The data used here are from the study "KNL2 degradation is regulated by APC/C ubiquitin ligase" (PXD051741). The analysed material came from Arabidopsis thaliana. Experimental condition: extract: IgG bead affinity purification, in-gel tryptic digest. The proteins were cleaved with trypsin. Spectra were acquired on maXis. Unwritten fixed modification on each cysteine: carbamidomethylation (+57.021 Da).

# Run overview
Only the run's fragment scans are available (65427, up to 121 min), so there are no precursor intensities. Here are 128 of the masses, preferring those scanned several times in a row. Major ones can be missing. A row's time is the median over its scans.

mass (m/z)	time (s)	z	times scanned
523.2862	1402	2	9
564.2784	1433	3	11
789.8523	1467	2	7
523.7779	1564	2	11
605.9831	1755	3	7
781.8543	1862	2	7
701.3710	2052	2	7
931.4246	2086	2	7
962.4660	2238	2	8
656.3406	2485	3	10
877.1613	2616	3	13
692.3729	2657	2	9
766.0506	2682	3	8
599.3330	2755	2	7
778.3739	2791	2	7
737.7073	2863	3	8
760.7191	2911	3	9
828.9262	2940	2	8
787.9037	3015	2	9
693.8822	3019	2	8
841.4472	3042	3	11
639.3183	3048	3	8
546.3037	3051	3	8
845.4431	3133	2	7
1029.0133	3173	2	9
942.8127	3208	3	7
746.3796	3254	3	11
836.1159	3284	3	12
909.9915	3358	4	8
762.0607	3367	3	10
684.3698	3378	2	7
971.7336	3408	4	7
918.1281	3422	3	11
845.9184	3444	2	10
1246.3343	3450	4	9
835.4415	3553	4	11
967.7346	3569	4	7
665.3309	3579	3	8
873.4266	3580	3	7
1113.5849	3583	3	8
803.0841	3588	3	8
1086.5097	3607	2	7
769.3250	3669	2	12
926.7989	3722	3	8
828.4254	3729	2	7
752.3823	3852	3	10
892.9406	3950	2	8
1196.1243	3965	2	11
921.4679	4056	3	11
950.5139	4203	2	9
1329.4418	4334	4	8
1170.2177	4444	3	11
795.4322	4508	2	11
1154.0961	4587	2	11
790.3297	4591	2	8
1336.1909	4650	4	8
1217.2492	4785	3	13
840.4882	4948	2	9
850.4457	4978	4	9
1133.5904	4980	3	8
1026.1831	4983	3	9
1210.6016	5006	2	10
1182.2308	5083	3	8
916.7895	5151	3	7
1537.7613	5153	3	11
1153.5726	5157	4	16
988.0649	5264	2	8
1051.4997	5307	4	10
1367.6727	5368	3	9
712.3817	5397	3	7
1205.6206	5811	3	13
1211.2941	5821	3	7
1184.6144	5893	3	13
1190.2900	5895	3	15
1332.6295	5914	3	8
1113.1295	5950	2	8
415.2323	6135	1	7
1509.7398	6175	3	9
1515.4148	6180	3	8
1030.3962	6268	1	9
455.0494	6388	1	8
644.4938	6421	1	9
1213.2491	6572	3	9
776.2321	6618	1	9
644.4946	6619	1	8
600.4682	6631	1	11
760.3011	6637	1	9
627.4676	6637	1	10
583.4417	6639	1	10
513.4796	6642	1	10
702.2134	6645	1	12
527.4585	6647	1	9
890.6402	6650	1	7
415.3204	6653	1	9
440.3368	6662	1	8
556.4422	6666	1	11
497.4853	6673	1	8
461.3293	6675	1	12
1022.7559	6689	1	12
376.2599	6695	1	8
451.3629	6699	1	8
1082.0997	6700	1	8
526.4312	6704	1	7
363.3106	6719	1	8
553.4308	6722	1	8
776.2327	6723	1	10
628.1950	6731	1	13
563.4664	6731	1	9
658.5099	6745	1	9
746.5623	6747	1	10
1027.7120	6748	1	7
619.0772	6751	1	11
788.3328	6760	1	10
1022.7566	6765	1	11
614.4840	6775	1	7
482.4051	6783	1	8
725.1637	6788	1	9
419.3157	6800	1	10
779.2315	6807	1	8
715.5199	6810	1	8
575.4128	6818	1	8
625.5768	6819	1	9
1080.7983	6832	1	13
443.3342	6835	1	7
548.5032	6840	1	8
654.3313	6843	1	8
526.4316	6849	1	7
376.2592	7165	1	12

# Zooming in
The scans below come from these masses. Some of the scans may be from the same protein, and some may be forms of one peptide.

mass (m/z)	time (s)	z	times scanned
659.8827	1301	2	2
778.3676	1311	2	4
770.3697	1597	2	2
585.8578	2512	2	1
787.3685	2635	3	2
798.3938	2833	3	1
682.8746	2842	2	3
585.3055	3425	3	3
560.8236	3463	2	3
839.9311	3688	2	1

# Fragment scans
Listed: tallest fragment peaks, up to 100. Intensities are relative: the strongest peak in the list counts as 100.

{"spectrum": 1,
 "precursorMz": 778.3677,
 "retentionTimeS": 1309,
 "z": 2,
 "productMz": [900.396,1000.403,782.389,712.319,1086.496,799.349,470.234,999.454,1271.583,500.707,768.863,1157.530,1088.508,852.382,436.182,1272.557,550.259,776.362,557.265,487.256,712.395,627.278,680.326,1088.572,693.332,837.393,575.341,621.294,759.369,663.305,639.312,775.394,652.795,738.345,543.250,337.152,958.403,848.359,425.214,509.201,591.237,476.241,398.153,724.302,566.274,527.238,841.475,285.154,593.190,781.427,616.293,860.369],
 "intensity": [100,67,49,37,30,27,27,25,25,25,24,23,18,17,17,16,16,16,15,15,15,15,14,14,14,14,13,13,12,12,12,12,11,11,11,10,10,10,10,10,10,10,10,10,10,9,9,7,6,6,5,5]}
Ions assigned: 712.319 is y6 | 799.349 is y7 +S | 900.396 is y8 +T | 999.454 is y9 +V | 1086.496 is y10 +S | 1157.530 is y11 +A | 1271.583 is y12 +N | 285.154 is b3 +GNI | 470.234 is b5 +NA | 557.265 is b6 +S | 627.278 is y12-H2O^2+ | 639.312 is b7-NH3
Likeliest peptide: GNINASVTSSTEM(ox)TK
Estimated probability: 99%

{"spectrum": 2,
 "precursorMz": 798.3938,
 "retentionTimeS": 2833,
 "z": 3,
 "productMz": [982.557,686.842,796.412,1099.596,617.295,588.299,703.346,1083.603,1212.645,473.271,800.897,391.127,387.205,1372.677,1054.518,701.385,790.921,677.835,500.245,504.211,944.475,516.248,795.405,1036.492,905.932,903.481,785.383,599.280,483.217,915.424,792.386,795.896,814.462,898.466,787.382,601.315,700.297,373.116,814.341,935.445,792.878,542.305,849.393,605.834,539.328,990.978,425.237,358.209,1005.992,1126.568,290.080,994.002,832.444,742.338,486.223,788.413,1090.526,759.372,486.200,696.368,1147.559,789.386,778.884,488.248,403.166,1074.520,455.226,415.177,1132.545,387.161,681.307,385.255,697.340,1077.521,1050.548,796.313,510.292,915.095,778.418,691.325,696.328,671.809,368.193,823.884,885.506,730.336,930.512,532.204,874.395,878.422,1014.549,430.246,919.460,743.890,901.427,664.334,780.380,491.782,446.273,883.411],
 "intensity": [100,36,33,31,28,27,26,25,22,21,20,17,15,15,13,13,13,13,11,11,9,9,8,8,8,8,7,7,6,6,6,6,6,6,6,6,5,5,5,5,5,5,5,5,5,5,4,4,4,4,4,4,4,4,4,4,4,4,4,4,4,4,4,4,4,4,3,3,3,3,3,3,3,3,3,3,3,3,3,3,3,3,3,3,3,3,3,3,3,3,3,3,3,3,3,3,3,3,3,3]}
Ions assigned: 700.297 is y5 | 814.341 is y6 +N | 849.393 is y14^2+ | 905.932 is y15^2+ +I | 1005.992 is y17^2+ +SI | 1054.518 is y18^2+ +P | 703.346 is y18^3+ | 1147.559 is y20^2+ +GE
Likeliest peptide: VGEPSIINVNTVENINPHMCR
Estimated probability: 90%

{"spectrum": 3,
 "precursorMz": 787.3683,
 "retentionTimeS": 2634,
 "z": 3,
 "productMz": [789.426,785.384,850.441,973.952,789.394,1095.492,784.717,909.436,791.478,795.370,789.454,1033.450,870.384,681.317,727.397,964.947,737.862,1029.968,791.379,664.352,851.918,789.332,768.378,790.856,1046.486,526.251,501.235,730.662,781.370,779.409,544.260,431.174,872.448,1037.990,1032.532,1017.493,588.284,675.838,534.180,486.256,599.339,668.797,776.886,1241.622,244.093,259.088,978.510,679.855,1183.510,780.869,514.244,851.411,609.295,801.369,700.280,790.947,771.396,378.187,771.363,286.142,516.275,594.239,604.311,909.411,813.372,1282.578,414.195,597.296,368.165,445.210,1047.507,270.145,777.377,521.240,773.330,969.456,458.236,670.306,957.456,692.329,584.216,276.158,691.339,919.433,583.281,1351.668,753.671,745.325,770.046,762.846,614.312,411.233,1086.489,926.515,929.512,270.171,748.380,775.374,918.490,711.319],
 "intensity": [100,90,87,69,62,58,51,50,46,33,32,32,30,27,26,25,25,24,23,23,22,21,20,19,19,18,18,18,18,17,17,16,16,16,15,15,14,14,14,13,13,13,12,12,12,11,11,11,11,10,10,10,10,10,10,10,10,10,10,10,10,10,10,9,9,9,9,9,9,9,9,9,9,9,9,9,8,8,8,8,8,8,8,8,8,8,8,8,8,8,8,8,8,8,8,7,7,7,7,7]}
Ions assigned: 276.158 is y2 +EK | 681.317 is y11^2+ | 737.862 is y12^2+ +L | 795.370 is y13^2+ +D | 851.918 is y14^2+ +L | 909.436 is y15^2+ +D | 973.952 is y16^2+ +E | 1037.990 is y17^2+ +Q | 1095.492 is y18^2+ +D | 730.662 is y18^3+ | 286.142 is b3 +GLD | 414.195 is b4 +Q | 771.363 is b7 +EDL | 964.947 is y16-H2O^2+ | 1086.489 is y18-H2O^2+ | 781.370 is precursor-H2O^3+ | 486.256 is int IDKE
Likeliest peptide: GLDQEDLDLTNDDHFIDKEK
Estimated probability: 90%

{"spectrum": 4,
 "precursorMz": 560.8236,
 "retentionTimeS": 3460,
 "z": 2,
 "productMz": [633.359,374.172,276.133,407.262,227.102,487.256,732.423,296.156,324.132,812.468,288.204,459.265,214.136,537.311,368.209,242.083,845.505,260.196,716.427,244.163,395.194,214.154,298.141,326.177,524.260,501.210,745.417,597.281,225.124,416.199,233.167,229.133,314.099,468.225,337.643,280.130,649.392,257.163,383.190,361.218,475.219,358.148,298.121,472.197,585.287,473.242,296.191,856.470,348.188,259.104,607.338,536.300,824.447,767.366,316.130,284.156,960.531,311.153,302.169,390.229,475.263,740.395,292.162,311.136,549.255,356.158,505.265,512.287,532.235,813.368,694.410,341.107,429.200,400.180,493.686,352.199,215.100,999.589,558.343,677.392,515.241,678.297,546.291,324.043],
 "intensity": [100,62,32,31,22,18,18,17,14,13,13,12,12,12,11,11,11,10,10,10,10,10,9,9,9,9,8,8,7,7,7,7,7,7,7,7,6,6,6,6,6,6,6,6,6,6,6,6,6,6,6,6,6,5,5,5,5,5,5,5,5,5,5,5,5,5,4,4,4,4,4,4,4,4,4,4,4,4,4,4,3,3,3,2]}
Ions assigned: 260.196 is y2 +LK | 407.262 is y3 +F | 536.300 is y4 +E | 633.359 is y5 +P | 732.423 is y6 +V | 845.505 is y7 +L | 276.133 is b2 +FQ | 390.229 is y3-NH3 | 259.104 is b2-NH3 | 361.218 is a3
Likeliest peptide: FQLVPEFLK
Estimated probability: 99%

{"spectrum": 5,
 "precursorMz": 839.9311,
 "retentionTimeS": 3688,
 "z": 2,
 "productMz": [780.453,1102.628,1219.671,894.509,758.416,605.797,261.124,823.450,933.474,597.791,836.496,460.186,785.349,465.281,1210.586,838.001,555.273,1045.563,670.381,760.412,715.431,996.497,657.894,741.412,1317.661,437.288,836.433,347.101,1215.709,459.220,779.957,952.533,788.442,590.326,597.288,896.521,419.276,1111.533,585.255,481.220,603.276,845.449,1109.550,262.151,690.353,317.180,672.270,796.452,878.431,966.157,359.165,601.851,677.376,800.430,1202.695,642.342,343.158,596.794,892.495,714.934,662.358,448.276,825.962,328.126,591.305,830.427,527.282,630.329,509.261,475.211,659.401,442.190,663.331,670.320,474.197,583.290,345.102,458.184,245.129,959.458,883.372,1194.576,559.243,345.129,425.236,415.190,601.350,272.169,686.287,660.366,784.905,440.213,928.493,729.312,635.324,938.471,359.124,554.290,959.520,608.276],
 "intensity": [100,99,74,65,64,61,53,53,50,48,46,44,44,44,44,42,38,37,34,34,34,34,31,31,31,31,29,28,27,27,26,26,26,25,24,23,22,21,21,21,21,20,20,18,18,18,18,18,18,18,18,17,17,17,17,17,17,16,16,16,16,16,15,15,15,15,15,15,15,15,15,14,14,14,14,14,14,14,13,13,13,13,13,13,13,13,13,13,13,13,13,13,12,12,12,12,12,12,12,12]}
Ions assigned: 894.509 is y8 | 1219.671 is y11 +PLD | 690.353 is y12^2+ +C | 460.186 is b4 | 670.320 is b6 +PL | 785.349 is b7 +D
Likeliest peptide: LGECPLDPGGYFIIK
Estimated probability: 90%

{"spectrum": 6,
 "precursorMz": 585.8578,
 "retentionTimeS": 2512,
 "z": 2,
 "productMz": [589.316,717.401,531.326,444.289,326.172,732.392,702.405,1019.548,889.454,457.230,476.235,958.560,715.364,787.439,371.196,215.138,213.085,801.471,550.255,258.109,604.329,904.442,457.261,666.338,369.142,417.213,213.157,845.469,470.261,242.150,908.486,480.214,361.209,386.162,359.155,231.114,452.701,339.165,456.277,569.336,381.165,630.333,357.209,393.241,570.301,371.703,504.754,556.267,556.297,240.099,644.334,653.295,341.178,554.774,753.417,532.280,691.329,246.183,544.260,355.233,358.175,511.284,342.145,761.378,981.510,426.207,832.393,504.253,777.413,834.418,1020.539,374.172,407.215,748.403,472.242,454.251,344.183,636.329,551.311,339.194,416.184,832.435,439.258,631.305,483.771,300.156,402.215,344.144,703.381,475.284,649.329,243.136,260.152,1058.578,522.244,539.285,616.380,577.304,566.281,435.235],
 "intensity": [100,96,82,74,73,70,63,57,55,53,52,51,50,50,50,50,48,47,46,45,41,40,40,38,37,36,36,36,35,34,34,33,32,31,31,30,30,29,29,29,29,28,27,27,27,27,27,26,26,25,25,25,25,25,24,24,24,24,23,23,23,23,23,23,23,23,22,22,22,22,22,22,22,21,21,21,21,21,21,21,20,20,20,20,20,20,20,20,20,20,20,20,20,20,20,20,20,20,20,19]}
Ions assigned: 475.284 is y4 | 604.329 is y5 +E | 732.392 is y6 +Q | 845.469 is y7 +I | 958.560 is y8 +L | 213.157 is b2 +VL | 715.364 is y6-NH3
Likeliest peptide: VLLIQEQLSK
Estimated probability: 90%

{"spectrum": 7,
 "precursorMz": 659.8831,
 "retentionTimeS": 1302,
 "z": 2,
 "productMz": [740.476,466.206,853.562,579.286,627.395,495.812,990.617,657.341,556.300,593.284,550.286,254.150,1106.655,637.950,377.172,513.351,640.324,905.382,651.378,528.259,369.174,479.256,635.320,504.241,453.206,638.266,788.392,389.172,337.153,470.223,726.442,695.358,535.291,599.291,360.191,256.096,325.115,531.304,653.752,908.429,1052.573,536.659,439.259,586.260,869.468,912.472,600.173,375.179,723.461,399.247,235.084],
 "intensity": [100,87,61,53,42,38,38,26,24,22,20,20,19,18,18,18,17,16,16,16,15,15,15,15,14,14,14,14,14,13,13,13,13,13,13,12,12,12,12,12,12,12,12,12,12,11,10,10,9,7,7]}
Ions assigned: 513.351 is y4 | 627.395 is y5 +N | 740.476 is y6 +L | 853.562 is y7 +I | 990.617 is y8 +H | 495.812 is y8^2+ | 466.206 is b4 | 579.286 is b5 +I | 723.461 is y6-NH3 | 788.392 is b7-H2O | 651.378 is precursor-NH3^2+
Likeliest peptide: NVDHILNKPIR
Estimated probability: 99%

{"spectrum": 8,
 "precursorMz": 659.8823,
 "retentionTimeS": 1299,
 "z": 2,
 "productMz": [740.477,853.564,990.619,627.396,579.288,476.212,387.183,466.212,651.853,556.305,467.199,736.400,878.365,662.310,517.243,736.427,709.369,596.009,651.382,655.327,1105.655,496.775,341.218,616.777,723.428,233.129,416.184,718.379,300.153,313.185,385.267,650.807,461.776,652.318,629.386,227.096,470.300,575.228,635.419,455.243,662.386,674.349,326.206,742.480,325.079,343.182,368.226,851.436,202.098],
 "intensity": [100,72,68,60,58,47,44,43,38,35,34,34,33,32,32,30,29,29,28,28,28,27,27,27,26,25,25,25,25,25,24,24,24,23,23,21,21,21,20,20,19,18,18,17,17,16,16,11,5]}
Same precursor as scan 7 and at about the same time. Recurring here: that scan's b4, b5, y5, y6, y7 and y8.
Ions assigned: 627.396 is y5 | 740.477 is y6 +L | 853.564 is y7 +I | 990.619 is y8 +H | 1105.655 is y9 +D | 466.212 is b4 | 579.288 is b5 +I | 368.226 is y3-NH3 | 674.349 is b6-H2O | 651.382 is precursor-NH3^2+ | 341.218 is int ILN
Likeliest peptide: NVDHILNKPIR
Estimated probability: 99%

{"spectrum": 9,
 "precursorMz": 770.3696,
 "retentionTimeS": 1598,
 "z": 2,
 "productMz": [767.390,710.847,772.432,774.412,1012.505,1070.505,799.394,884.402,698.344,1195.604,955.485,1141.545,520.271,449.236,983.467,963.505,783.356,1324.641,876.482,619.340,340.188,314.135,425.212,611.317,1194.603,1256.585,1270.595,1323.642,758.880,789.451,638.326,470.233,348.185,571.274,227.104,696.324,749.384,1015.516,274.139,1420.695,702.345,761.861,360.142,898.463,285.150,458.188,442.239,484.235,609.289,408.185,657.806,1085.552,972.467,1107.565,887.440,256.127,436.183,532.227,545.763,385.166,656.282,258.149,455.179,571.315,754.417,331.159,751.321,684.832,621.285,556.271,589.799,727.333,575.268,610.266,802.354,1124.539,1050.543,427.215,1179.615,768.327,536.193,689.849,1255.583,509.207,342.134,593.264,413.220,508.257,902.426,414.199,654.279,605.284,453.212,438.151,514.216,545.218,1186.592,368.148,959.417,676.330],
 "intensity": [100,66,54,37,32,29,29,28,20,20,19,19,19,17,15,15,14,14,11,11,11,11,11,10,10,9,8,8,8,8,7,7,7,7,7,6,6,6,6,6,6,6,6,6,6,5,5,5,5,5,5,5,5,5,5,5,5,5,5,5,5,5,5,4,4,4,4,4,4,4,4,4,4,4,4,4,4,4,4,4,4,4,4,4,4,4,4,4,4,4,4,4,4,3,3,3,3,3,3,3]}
Compared with scan 1, this peptide measures about 16.00 Da lighter. The peaks in common include scan 1's b3 and b5. Shifted by that mass: that scan's y6 to 696.324, y7 to 783.356, y8 to 884.402, y9 to 983.467, y10 to 1070.505.
Ions assigned: 609.289 is y5 | 696.324 is y6 +S | 783.356 is y7 +S | 884.402 is y8 +T | 983.467 is y9 +V | 1070.505 is y10 +S | 1141.545 is y11 +A | 571.274 is y11^2+ | 1255.583 is y12 +N | 684.832 is y13^2+ +I | 285.150 is b3 +GNI | 470.233 is b5 +NA | 676.330 is y13-NH3^2+ | 453.212 is b5-NH3 | 638.326 is b7-H2O | 442.239 is a5 | 761.861 is precursor-NH3^2+
Likeliest peptide: GNINASVTSSTEMTK
Estimated probability: 99%

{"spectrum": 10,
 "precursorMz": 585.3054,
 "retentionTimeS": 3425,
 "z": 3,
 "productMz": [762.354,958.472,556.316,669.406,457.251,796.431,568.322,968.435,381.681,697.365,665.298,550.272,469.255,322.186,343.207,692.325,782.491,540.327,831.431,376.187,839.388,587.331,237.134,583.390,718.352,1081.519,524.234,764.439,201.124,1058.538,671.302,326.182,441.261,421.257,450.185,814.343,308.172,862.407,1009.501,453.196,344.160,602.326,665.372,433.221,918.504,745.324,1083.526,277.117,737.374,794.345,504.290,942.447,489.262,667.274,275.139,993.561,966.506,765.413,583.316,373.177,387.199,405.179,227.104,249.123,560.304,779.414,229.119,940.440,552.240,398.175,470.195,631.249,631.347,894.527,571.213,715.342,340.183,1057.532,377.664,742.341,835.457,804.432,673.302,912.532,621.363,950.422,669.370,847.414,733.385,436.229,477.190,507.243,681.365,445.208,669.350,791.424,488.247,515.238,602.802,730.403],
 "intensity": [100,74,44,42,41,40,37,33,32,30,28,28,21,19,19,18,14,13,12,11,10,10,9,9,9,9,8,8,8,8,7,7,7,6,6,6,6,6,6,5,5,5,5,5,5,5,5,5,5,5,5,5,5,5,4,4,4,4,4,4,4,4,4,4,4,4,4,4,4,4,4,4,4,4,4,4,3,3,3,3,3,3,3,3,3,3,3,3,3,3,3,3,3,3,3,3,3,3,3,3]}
Ions assigned: 322.186 is y2 +FR | 436.229 is y3 +N | 550.272 is y4 +N | 665.298 is y5 +D | 762.354 is y6 +P | 381.681 is y6^2+ | 958.472 is y8 +PV | 1057.532 is y9 +V | 229.119 is b2 +DL | 376.187 is b3 +F | 489.262 is b4 +L | 560.304 is b5 +A | 697.365 is b6 +H | 796.431 is b7 +V | 745.324 is y6-NH3 | 340.183 is b6-H2O^2+ | 201.124 is a2 | 669.370 is a6 | 308.172 is int AHV | 421.257 is int LAHV | 469.255 is int FLAH
Likeliest peptide: DLFLAHVPVPDNNFR
Estimated probability: 99%
Another precursor seems to contribute: APEPEPAFEILVNPAR/3 at m/z 583.98, with 343.207 is y3 | 457.251 is y4 | 524.234 is b5 | 556.316 is y5 | 669.406 is y6 | 692.325 is b7 | 782.491 is y7 | 839.388 is b8 | 968.435 is b9 | 1081.519 is b10

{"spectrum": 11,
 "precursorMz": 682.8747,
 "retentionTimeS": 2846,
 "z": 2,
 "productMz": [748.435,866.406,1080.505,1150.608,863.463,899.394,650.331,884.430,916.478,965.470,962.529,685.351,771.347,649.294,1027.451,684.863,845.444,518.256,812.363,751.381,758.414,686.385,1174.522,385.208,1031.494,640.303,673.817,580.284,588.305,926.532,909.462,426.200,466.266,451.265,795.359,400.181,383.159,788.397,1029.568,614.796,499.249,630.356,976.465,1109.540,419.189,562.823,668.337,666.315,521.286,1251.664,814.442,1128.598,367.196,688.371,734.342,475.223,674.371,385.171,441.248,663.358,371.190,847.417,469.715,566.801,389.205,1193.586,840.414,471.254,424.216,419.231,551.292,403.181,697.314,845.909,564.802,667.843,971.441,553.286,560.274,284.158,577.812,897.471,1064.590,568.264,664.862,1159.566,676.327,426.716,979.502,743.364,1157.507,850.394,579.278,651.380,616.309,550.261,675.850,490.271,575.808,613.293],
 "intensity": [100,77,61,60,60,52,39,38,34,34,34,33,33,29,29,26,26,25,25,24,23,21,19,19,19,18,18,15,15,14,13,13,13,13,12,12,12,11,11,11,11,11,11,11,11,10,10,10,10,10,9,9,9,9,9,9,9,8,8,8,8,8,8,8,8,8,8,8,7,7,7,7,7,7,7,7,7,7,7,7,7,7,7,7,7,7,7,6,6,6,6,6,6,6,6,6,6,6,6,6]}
Ions assigned: 451.265 is y3 +YLR | 651.380 is y5 +SI | 748.435 is y6 +P | 863.463 is y7 +D | 962.529 is y8 +V | 1150.608 is y10 +ST | 575.808 is y10^2+ | 1251.664 is y11 +T | 845.444 is y7-H2O | 566.801 is y10-H2O^2+ | 284.158 is b3-H2O | 385.208 is b4-H2O | 389.205 is int TSTV | 403.181 is int STVD
Likeliest peptide: ITSTVDPSIYLR
Estimated probability: 99%

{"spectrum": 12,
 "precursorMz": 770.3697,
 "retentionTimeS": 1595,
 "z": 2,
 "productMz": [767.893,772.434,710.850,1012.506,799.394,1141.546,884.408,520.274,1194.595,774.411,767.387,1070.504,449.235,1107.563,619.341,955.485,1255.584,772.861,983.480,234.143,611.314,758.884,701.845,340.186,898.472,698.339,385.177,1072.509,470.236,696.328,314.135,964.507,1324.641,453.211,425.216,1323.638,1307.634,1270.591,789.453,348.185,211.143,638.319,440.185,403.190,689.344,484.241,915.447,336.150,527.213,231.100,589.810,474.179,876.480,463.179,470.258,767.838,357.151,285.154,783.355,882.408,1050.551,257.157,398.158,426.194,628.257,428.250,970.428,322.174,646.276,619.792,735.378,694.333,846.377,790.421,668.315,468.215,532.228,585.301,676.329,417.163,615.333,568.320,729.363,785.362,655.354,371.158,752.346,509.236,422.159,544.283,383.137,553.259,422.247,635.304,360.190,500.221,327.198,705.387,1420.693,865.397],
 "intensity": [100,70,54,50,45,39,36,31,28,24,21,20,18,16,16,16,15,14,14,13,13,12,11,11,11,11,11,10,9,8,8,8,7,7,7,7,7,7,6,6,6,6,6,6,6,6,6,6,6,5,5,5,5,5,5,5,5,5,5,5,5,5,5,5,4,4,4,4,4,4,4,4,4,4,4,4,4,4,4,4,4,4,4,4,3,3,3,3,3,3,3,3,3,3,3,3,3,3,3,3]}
Same precursor as scan 9 and at about the same time. The peaks in common include that scan's b5, y6, y7, y8, y9, y10, y11 and y12.
Ions assigned: 696.328 is y6 | 783.355 is y7 +S | 884.408 is y8 +T | 983.480 is y9 +V | 1070.504 is y10 +S | 1141.546 is y11 +A | 1255.584 is y12 +N | 285.154 is b3 +GNI | 470.236 is b5 +NA | 619.792 is y12-NH3^2+ | 676.329 is y13-NH3^2+ | 453.211 is b5-NH3 | 638.319 is b7-H2O | 257.157 is a3
Likeliest peptide: GNINASVTSSTEMTK
Estimated probability: 99%

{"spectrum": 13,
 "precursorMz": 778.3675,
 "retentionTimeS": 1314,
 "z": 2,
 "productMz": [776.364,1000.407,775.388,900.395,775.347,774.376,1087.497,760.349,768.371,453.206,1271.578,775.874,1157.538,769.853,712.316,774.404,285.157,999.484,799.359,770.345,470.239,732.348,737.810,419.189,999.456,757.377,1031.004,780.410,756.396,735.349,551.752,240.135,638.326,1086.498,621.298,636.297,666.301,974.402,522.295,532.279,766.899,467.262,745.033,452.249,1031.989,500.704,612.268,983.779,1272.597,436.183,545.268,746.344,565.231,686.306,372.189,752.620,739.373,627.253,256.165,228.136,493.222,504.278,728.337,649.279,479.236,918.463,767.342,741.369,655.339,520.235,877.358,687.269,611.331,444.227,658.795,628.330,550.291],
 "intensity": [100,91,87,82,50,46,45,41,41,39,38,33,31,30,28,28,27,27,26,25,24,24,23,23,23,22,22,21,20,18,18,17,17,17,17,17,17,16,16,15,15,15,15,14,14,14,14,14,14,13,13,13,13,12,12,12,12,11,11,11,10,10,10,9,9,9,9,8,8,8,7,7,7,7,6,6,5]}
The same precursor as scan 1 and at about the same time. The peaks in common include that scan's b5, y6, y7, y8, y9, y10, y11 and y12.
Ions assigned: 712.316 is y6 | 799.359 is y7 +S | 900.395 is y8 +T | 999.456 is y9 +V | 1086.498 is y10 +S | 1157.538 is y11 +A | 1271.578 is y12 +N | 636.297 is y12^2+ | 285.157 is b3 +GNI | 470.239 is b5 +NA | 757.377 is b8 +SVT | 735.349 is y7-CH4SO | 453.206 is b5-NH3 | 638.326 is b7-H2O | 739.373 is b8-H2O | 769.853 is precursor-NH3^2+ | 372.189 is int NASV
Likeliest peptide: GNINASVTSSTEM(ox)TK
Estimated probability: 99%

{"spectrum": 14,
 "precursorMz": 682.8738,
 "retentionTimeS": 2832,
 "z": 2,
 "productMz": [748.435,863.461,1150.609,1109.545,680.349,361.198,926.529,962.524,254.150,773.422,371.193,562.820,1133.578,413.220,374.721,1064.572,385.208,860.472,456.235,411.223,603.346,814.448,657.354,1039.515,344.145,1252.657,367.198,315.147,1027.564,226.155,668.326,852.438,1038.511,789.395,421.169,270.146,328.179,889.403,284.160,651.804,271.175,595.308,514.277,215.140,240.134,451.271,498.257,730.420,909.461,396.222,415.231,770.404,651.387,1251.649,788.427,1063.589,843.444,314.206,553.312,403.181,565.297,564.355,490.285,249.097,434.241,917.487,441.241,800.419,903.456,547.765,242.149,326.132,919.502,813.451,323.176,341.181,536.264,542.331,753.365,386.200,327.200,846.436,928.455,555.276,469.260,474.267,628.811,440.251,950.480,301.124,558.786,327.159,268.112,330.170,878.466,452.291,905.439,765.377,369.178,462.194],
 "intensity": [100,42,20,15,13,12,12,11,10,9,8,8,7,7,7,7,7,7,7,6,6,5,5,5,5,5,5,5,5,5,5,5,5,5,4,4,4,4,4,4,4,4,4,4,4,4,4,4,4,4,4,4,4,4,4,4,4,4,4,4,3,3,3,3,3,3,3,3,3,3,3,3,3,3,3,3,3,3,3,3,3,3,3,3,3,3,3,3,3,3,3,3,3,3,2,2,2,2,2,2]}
The same precursor as scan 11 and at about the same time. Recurring here: scan 11's y3, y5, y6, y7, y8, y10 and y11.
Ions assigned: 451.271 is y3 +YLR | 564.355 is y4 +I | 651.387 is y5 +S | 748.435 is y6 +P | 374.721 is y6^2+ | 863.461 is y7 +D | 962.524 is y8 +V | 1063.589 is y9 +T | 1150.609 is y10 +S | 1251.649 is y11 +T | 215.140 is b2 +IT | 271.175 is y2-NH3 | 434.241 is y3-NH3 | 730.420 is y6-H2O | 846.436 is y7-NH3 | 1133.578 is y10-NH3 | 284.160 is b3-H2O | 385.208 is b4-H2O | 403.181 is int STVD | 1252.657 is y11 13C
Likeliest peptide: ITSTVDPSIYLR
Estimated probability: 99%

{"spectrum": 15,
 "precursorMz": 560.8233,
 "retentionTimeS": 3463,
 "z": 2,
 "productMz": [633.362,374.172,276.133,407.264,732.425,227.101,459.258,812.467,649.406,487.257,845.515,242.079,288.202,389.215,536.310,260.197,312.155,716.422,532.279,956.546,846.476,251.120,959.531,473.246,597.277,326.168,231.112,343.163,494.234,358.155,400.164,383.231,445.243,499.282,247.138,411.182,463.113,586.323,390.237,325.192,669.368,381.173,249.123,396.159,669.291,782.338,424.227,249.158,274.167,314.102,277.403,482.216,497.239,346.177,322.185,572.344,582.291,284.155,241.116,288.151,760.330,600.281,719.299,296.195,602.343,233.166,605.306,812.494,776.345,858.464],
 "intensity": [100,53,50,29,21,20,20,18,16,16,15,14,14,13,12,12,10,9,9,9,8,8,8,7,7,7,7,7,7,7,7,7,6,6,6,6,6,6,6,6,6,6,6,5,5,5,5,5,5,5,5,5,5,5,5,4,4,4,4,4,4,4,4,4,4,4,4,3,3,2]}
The same precursor as scan 4 and at about the same time. Recurring here: scan 4's b2, y2, y3, y4, y5, y6 and y7.
Ions assigned: 260.197 is y2 +LK | 407.264 is y3 +F | 536.310 is y4 +E | 633.362 is y5 +P | 732.425 is y6 +V | 845.515 is y7 +L | 276.133 is b2 +FQ | 389.215 is b3 +L | 390.237 is y3-NH3 | 956.546 is y8-NH3 | 326.168 is int VPE | 374.172 is int PEF | 487.257 is int PEFL
Likeliest peptide: FQLVPEFLK
Estimated probability: 99%

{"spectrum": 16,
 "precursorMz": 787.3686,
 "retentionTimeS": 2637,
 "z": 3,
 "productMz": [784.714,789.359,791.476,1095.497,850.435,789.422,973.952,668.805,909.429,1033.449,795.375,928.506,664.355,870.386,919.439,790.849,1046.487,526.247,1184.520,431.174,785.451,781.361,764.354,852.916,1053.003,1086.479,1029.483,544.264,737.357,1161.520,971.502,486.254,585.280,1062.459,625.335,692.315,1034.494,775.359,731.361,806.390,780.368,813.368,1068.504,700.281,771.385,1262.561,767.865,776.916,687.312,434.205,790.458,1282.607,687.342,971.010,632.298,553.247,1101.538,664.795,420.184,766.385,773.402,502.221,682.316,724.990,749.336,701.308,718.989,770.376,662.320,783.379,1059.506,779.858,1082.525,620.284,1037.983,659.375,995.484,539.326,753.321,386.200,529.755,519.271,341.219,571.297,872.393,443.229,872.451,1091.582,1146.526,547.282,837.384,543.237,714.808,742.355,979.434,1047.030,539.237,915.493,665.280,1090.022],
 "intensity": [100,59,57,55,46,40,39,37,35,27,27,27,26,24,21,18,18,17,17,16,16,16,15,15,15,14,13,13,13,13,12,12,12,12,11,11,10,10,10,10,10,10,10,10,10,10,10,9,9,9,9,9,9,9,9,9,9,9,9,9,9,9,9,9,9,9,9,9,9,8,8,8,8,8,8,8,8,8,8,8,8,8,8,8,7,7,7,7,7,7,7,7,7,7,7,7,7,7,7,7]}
The same precursor as scan 3 and at about the same time. The peaks in common include that scan's y13^2+, y15^2+, y16^2+, y17^2+ and y18^2+.
Ions assigned: 519.271 is y4 | 1146.526 is y9 | 795.375 is y13^2+ | 909.429 is y15^2+ +DL | 973.952 is y16^2+ +E | 1037.983 is y17^2+ +Q | 1095.497 is y18^2+ +D | 543.237 is b5 | 1029.483 is y17-NH3^2+ | 1086.479 is y18-H2O^2+ | 781.361 is precursor-H2O^3+
Likeliest peptide: GLDQEDLDLTNDDHFIDKEK
Estimated probability: 90%

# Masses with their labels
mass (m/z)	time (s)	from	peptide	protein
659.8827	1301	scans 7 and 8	NVDHILNKPIR	NRPC2
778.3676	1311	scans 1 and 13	GNINASVTSSTEM(ox)TK	NRPC2
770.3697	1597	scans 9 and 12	GNINASVTSSTEMTK	NRPC2
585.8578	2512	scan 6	VLLIQEQLSK	NRPC2
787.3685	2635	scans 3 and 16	GLDQEDLDLTNDDHFIDKEK	NRPC2
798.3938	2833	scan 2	VGEPSIINVNTVENINPHMCR	NRPC2
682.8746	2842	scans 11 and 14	ITSTVDPSIYLR	NRPC2
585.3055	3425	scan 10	DLFLAHVPVPDNNFR	NRPC2
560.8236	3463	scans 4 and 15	FQLVPEFLK	NRPC2
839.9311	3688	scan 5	LGECPLDPGGYFIIK	NRPC2

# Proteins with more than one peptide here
- Scans 1, 2, 3, 4, 5, 6, 7, 8, 9, 10, 11, 12, 13, 14, 15 and 16: 9 peptides of DNA-directed RNA polymerase III subunit 2 (NRPC2, F4KD38). These scans cover residues 2-21, 33-41, 71-82, 88-108, 167-181, 186-195, 206-220, 321-335 and 394-404 of its 1161 residues.